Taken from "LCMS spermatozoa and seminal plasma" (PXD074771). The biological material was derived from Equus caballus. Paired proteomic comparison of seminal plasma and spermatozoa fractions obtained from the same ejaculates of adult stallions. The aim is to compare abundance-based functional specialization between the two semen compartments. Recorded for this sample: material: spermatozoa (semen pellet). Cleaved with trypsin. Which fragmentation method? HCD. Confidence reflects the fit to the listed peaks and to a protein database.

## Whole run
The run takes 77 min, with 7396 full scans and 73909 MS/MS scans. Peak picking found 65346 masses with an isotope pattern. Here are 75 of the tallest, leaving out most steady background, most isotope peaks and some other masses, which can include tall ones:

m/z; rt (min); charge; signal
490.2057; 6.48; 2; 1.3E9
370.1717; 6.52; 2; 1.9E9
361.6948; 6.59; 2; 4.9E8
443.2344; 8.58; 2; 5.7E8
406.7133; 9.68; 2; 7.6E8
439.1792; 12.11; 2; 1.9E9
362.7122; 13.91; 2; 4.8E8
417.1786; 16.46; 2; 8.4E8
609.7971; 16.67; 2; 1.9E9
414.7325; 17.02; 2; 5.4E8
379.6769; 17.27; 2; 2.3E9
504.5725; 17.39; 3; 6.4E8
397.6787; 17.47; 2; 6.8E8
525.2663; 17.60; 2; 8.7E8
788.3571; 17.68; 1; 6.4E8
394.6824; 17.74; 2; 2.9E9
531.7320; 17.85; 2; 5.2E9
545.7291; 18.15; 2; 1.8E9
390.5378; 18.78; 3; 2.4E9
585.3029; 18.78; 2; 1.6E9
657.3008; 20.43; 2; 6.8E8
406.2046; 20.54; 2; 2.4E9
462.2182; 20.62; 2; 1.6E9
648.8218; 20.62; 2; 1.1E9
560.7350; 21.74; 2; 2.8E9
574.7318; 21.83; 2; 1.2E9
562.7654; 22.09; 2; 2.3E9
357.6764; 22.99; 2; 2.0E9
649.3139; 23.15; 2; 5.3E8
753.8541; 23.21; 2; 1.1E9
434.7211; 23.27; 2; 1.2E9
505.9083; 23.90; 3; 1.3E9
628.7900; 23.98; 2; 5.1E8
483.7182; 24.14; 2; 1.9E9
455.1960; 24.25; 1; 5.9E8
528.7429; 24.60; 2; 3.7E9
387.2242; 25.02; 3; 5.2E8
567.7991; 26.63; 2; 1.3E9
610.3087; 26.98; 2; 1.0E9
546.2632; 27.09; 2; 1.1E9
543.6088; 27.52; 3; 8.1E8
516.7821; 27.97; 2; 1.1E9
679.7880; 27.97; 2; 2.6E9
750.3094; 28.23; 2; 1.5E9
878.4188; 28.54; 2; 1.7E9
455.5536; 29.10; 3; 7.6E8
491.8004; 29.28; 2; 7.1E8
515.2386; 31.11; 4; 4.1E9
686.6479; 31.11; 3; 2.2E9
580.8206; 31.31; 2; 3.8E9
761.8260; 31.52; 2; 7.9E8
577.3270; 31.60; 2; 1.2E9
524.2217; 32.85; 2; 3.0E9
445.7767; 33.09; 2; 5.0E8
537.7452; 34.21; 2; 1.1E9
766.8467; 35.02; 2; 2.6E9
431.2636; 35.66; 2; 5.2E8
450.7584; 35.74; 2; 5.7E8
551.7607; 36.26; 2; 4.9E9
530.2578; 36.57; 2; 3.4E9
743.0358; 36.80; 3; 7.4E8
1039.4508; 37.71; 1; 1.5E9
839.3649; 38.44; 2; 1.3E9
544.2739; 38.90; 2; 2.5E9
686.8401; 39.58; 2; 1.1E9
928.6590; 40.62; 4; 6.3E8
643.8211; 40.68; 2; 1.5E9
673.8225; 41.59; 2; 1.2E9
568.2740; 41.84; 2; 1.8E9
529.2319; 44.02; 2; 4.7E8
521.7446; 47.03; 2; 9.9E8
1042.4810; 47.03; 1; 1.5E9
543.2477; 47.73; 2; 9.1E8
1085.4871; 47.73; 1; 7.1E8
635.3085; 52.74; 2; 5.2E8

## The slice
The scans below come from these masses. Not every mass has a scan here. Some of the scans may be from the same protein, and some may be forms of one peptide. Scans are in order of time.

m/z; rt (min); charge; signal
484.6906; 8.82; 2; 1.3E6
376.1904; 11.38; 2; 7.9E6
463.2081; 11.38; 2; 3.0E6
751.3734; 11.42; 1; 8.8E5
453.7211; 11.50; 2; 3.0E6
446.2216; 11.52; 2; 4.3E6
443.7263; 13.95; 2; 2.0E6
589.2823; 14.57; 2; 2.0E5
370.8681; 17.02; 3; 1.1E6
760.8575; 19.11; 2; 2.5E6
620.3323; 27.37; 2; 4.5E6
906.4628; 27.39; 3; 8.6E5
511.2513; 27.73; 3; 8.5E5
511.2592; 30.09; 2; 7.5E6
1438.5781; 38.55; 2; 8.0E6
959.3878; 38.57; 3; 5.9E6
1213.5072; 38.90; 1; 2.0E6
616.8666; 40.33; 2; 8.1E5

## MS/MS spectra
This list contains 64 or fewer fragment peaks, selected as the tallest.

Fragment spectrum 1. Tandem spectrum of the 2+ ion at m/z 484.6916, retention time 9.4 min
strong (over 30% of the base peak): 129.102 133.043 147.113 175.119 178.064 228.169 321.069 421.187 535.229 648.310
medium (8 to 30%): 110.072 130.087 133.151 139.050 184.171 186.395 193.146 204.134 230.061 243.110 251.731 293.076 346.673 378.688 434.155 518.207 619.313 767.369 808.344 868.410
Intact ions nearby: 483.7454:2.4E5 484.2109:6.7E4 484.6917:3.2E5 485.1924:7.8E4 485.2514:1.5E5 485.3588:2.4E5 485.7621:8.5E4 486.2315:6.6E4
Annotation: 147.113 y1 +K, 535.229 y5, 648.310 y6 +I, 808.344 y7 +C(cam), 321.069 b2 +C(cam)C(cam), 434.155 b3 +I, 129.102 y1-H2O, 130.087 y1-NH3, 518.207 y5-NH3, 133.043 a1, 293.076 a2
Peptide: C(cam)C(cam)IC(cam)GGNK - firm, 98%

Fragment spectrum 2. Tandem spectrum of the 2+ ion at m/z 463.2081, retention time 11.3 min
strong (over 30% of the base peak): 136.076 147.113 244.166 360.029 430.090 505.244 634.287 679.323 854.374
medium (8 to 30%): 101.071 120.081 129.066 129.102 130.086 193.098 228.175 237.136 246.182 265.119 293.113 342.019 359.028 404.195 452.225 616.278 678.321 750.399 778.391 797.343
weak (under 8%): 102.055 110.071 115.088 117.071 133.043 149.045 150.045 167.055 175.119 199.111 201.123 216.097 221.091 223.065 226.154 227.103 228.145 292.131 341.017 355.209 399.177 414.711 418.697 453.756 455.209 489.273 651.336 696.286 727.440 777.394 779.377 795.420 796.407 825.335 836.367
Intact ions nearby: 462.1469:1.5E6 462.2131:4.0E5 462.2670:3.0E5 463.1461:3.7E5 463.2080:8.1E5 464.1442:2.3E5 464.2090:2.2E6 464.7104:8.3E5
Annotation: 147.113 y1 +K, 244.166 y2 +P, 634.287 y5 +M(ox)DQ, 797.343 y6 +Y, 399.177 y6++, 292.131 b2 +QY, 129.102 y1-H2O, 130.086 y1-NH3, 226.154 y2-H2O, 616.278 y5-H2O, 101.071 a1, 136.076 imm. Y
Peptide: QYM(ox)DQPK - good, 90%

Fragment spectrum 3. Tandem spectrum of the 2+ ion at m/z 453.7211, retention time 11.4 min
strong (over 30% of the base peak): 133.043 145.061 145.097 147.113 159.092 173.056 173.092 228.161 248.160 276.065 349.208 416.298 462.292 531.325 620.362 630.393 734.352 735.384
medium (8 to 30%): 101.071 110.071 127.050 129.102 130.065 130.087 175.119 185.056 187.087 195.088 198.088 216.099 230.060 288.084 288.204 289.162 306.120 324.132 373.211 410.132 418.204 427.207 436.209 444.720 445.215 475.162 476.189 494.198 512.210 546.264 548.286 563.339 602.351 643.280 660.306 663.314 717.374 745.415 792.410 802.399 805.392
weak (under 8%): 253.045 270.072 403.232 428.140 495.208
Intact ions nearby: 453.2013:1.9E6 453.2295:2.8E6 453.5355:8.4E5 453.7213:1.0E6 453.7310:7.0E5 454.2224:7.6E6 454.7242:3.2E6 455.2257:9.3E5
Annotation: 147.113 y1 +K, 548.286 y5, 663.314 y6 +D, 734.352 y7 +A, 805.392 y8 +A, 173.092 b2 +TA, 129.102 y1-H2O, 130.087 y1-NH3, 145.097 a2, 444.720 prec-H2O++, 133.043 imm. C(cam)
Peptide: TAADC(cam)GAIK - firm, 99%
Looks chimeric with: DGDGTITTK [z=2] - 173.056 b2, 248.160 y2, 288.084 b3, 349.208 y3, 462.292 y4, 563.339 y5, 620.362 y6, 735.384 y7, 792.410 y8

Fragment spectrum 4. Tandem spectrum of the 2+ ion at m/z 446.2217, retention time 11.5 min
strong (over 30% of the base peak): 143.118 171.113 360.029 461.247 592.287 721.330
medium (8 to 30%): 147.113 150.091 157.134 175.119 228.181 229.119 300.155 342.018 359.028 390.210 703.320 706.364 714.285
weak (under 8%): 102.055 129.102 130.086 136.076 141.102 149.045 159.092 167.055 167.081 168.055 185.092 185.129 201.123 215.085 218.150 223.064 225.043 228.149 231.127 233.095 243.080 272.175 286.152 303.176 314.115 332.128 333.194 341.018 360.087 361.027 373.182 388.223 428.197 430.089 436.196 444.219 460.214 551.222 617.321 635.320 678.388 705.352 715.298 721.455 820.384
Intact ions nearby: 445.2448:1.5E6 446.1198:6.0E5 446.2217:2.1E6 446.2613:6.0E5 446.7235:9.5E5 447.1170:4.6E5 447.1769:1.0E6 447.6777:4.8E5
Annotation: 175.119 y1 +R, 303.176 y2 +Q, 390.210 y3 +S, 461.247 y4 +A, 231.127 y4++, 592.287 y5 +M, 721.330 y6 +E, 171.113 b2 +AV, 300.155 b3 +E, 286.152 y2-NH3, 373.182 y3-NH3, 444.219 y4-NH3, 703.320 y6-H2O, 143.118 a2, 201.123 int VE-CO, 229.119 int VE, 314.115 int EMA-H2O, 332.128 int EMA, 102.055 imm. E
Peptide: AVEMASQR - firm, 99%

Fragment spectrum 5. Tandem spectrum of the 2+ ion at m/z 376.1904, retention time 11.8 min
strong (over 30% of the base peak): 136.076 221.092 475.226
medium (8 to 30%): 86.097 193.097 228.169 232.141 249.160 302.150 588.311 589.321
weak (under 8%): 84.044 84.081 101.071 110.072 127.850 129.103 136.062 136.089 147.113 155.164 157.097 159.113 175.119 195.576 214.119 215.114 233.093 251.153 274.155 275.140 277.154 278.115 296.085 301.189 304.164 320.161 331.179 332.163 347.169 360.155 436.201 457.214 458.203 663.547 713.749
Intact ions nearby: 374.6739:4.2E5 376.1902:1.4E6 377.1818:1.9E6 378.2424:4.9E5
Annotation: 175.119 y1 +R, 232.141 y2 +G, 588.311 y6, 221.092 b2 +YG, 320.161 b3 +V, 215.114 y2-NH3, 302.150 b3-H2O, 193.097 a2, 129.103 int GV-CO, 157.097 int GV, 84.044 imm. E-H2O, 136.076 imm. Y
Peptide: YGVAEGR - good, 90%

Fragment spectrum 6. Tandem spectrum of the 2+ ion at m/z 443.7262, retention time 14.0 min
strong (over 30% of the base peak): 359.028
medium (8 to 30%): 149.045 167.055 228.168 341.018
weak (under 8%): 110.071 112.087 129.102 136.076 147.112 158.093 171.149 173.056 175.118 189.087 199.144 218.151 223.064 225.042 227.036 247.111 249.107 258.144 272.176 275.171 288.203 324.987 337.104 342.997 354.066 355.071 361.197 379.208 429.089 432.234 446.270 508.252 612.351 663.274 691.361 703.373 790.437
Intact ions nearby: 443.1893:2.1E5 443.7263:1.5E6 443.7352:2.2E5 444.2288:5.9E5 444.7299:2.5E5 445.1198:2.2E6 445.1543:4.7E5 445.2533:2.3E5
Annotation: 147.112 y1 +K, 379.208 b3 +HLQ, 508.252 b4 +E, 129.102 y1-H2O, 361.197 b3-H2O, 110.071 imm. H
Peptide: HLQEMTK - good, 85%

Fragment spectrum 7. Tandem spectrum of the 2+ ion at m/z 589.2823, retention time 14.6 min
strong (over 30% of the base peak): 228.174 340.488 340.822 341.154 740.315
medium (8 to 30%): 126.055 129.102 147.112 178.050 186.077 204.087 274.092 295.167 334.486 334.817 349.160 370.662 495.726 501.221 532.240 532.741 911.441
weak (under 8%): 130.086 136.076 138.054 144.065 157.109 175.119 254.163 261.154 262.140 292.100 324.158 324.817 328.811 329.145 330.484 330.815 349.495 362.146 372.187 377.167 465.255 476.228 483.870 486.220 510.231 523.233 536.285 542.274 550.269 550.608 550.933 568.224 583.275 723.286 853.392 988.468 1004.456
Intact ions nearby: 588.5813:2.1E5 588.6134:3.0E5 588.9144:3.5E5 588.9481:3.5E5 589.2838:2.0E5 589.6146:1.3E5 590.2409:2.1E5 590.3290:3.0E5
Annotation: nothing assigned
Peptide: no peptide assigned

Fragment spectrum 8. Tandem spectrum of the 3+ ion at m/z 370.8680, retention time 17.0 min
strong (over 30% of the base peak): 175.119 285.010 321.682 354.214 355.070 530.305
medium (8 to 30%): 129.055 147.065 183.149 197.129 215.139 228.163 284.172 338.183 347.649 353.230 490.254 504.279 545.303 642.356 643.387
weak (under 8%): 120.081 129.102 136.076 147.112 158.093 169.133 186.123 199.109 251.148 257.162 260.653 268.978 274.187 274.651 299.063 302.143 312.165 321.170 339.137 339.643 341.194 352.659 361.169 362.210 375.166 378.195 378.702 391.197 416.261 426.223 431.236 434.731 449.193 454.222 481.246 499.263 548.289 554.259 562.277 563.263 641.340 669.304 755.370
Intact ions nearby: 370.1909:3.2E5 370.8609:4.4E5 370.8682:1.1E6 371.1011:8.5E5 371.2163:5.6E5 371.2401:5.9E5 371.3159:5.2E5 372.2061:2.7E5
Annotation: 175.119 y1 +R, 504.279 y4 +TVE, 641.340 y5 +H, 321.170 y5++, 755.370 y6 +N, 378.195 y6++, 434.731 y7++ +I, 499.263 y8++ +E, 158.093 y1-NH3, 312.165 y5-H2O++, 426.223 y7-NH3++, 490.254 y8-H2O++, 215.139 a2, 338.183 int HTV
Peptide: IEINHTVER - good, 95%

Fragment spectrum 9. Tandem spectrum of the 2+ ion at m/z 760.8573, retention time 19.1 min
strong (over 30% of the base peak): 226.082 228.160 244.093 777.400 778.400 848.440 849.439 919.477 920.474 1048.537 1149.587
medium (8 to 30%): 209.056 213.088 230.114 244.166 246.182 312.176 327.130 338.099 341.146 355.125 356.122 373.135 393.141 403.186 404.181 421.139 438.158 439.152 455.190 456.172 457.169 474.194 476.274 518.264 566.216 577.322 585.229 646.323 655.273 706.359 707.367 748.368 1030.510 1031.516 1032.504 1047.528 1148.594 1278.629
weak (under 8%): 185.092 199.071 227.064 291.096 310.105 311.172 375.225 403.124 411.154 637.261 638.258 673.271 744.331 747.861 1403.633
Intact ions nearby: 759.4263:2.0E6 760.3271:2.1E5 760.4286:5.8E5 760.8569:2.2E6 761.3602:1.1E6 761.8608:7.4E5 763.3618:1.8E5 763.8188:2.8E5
Annotation: 246.182 y2 +VK, 375.225 y3 +E, 476.274 y4 +T, 577.322 y5 +T, 706.359 y6 +E, 777.400 y7 +A, 848.440 y8 +A, 919.477 y9 +A, 1047.528 y10 +Q, 1148.594 y11 +T, 244.093 b2 +EN, 373.135 b3 +E, 673.271 b6 +TQA, 1030.510 y10-NH3, 226.082 b2-H2O, 227.064 b2-NH3, 355.125 b3-H2O, 456.172 b4-H2O, 655.273 b6-H2O, 403.186 int AETT
Peptide: ENETQAAAETTEVK - firm, 99%

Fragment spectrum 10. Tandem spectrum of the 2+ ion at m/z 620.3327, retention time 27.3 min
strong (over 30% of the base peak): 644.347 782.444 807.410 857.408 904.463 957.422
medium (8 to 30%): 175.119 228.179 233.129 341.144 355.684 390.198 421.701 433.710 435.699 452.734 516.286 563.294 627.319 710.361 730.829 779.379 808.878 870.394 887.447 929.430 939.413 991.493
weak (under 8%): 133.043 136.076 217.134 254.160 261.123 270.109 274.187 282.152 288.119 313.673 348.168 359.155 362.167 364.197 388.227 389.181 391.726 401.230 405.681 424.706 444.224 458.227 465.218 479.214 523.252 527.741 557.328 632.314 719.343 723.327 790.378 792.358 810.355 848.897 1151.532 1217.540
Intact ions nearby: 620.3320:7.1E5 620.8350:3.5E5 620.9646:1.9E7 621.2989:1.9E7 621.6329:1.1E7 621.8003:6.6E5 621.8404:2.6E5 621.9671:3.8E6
Annotation: 557.328 y5, 782.444 y8 +PGA, 391.726 y8++, 288.119 b3 +GET, 359.155 b4 +A, 458.227 b5 +V, 270.109 b3-H2O, 341.144 b4-H2O
Peptide: GETAVPGAPEALK - good, 90%

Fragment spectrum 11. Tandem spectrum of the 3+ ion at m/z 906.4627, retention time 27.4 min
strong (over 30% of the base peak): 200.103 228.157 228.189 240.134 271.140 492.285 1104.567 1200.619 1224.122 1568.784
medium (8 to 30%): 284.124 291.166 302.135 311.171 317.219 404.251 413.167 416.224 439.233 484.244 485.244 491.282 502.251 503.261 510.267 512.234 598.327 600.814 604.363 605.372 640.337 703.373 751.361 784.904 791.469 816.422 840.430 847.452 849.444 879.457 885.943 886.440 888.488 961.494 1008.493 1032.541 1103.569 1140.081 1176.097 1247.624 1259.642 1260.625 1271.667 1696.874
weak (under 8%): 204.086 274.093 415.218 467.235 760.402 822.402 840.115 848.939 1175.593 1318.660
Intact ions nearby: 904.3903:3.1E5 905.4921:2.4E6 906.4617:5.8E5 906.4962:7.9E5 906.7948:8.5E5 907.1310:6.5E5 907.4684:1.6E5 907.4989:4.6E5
Annotation: 317.219 y3 +AVK, 847.452 y8, 961.494 y9 +N, 1032.541 y10 +A, 1103.569 y11 +A, 1200.619 y12 +P, 600.814 y12++, 1271.667 y13 +A, 1568.784 y16 +PAE, 784.904 y16++, 1696.874 y17 +K, 848.939 y17++, 1104.567 y22++, 1140.081 y23++ +A, 1175.593 y24++ +A, 1224.122 y25++ +P, 816.422 y25+++, 1259.642 y26++ +A, 200.103 b2 +AQ, 271.140 b3 +A, 439.233 b5 +PA, 510.267 b6 +A, 415.218 y8-H2O++, 840.430 y17-NH3++, 240.134 int APA, 284.124 int PAD, 311.171 int APAA, 413.167 int PADE, 512.234 int PADEV, 849.444 y17++ M+1, 1176.097 y24++ M+1
Peptide: AQAPAAPADEVKPAEAPAANSDQTVAVK - firm, 99%

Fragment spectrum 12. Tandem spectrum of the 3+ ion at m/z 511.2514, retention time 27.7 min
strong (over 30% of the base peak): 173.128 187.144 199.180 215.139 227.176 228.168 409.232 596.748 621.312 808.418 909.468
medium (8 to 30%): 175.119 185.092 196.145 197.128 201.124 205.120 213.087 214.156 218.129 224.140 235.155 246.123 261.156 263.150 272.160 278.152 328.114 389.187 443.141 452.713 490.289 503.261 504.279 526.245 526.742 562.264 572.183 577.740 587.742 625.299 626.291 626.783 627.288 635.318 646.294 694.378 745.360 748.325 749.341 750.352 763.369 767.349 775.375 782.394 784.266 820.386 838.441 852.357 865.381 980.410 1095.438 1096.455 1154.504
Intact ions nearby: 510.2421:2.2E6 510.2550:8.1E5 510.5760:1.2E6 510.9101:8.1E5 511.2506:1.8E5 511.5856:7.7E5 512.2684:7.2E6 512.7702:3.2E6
Annotation: 175.119 y1 +R, 409.232 y3 +PH, 205.120 y3++, 621.312 y5 +PD, 750.352 y6 +E, 865.381 y7 +D, 980.410 y8 +D, 1095.438 y9 +D, 596.748 y10++ +P, 227.176 b2 +II, 782.394 b7, 587.742 y10-H2O++, 199.180 a2, 328.114 int PDD, 443.141 int PDDD, 572.183 int PDDDE
Peptide: IILPDDDEPDPHR - firm, 99%
Looks chimeric with: LTNGFLETK [z=2] - 215.139 b2, 490.289 y4, 694.378 y6, 808.418 y7, 909.468 y8

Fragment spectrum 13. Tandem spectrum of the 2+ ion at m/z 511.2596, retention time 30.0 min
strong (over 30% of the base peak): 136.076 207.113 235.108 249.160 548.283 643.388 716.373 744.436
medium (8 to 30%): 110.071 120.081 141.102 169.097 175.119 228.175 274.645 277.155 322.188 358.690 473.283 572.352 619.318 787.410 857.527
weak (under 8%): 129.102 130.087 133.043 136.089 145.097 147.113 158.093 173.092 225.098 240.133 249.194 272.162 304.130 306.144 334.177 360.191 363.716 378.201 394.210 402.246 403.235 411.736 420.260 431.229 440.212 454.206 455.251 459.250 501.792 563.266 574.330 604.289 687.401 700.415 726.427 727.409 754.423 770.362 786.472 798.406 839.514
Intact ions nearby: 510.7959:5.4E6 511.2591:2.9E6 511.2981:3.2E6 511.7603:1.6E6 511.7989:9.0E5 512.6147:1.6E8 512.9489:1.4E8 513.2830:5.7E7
Annotation: 175.119 y1 +R, 322.188 y2 +F, 548.283 y4 +PE, 274.645 y4++, 619.318 y5 +A, 716.373 y6 +P, 358.690 y6++, 787.410 y7 +A, 394.210 y7++, 235.108 b2 +SF, 306.144 b3 +A, 158.093 y1-NH3, 207.113 a2, 240.133 int APA, 120.081 imm. F
Peptide: SFAPAPEFR - firm, 99%

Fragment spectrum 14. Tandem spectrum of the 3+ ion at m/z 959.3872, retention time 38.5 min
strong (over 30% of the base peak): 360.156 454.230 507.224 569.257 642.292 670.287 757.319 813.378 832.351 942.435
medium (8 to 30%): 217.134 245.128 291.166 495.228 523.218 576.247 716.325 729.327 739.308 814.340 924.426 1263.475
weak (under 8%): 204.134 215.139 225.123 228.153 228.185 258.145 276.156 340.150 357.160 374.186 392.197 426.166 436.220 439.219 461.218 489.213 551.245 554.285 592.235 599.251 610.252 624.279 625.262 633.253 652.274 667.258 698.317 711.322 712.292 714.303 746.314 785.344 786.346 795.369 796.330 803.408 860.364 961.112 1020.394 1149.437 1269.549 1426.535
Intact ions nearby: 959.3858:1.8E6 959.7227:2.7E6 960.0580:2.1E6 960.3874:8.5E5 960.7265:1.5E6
Annotation: 276.156 y2 +EK, 439.219 y3 +Y, 599.251 y4 +C(cam), 746.314 y5 +F, 860.364 y6 +N, 1020.394 y7 +C(cam), 1149.437 y8 +E, 1263.475 y9 +N, 1426.535 y10 +Y, 554.285 b5, 714.303 b6 +C(cam), 785.344 b7 +A, 258.145 y2-H2O, 225.123 b2-H2O, 340.150 b3-H2O, 1269.549 b12-H2O, 215.139 a2
Peptide: ELDPVC(cam)ASNAETYYNEC(cam)NFC(cam)YEK - good, 90%

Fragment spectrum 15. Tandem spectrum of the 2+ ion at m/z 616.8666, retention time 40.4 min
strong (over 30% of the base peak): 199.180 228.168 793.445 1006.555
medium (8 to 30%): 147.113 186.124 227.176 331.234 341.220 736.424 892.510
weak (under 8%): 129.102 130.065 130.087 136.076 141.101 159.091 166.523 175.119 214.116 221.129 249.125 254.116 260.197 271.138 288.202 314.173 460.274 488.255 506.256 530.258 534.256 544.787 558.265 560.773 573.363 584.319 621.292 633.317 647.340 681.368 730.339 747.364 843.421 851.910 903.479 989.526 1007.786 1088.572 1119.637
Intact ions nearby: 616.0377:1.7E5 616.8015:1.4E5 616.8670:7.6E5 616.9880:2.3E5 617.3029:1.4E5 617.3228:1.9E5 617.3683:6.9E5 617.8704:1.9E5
Annotation: 147.113 y1 +K, 260.197 y2 +L, 331.234 y3 +A, 460.274 y4 +E, 573.363 y5 +L, 736.424 y6 +Y, 793.445 y7 +G, 892.510 y8 +V, 1006.555 y9 +N, 1119.637 y10 +L, 227.176 b2 +LL, 341.220 b3 +N, 129.102 y1-H2O, 130.087 y1-NH3, 989.526 y9-NH3, 199.180 a2, 186.124 int NV-CO, 214.116 int NV, 271.138 int NVG, 314.173 int LEA, 136.076 imm. Y
Peptide: LLNVGYLEALK - firm, 99%

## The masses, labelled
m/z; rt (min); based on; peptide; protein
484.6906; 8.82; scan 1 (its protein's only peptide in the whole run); C(cam)C(cam)IC(cam)GGNK; TNNI3K (rests on one peptide)
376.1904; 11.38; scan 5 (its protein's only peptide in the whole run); YGVAEGR; TIGAR (rests on one peptide)
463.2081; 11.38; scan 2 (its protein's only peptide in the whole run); QYM(ox)DQPK; ZBTB41 (rests on one peptide)
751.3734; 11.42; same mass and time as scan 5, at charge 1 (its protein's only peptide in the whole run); YGVAEGR; TIGAR (rests on one peptide)
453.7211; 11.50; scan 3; TAADC(cam)GAIK; PSAP
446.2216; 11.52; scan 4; AVEMASQR; PGP
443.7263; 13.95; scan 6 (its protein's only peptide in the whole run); HLQEMTK; MEGF8 (rests on one peptide)
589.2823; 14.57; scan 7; unknown; -
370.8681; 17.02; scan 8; IEINHTVER; DNAH8
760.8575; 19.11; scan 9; ENETQAAAETTEVK; BASP1
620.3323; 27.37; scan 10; GETAVPGAPEALK; PGP
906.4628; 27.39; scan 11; AQAPAAPADEVKPAEAPAANSDQTVAVK; BASP1
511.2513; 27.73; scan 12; IILPDDDEPDPHR; DNAH8
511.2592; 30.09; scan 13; SFAPAPEFR; Kazal-like domain-containing protein (A0A9L0SPG5)
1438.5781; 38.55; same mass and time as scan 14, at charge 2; ELDPVC(cam)ASNAETYYNEC(cam)NFC(cam)YEK; Kazal-like domain-containing protein (A0A9L0SPG5)
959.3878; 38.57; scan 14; ELDPVC(cam)ASNAETYYNEC(cam)NFC(cam)YEK; Kazal-like domain-containing protein (A0A9L0SPG5)
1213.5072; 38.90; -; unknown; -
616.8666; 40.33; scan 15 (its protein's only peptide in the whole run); LLNVGYLEALK; B4GALT4 (rests on one peptide)

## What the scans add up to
- Scans 4 and 10: 2 peptides of Glycerol-3-phosphate phosphatase (PGP, F6ZBD7). These scans cover residues 42-54 and 221-228 of its 468 residues.
- Scans 8 and 12: 2 peptides of Dynein axonemal heavy chain 8 (DNAH8, F6XL90). These scans cover residues 84-96 and 703-711 of its 4722 residues.
- Scans 9 and 11: 2 peptides of Brain abundant membrane attached signal protein 1 (BASP1, A0A5F5PF14). These scans cover residues 39-52 and 205-232 of its 233 residues.
- Scans 13 and 14: 2 peptides of Kazal-like domain-containing protein (LOC106781639, A0A9L0SPG5). These scans cover residues 25-33 and 51-73 of its 88 residues.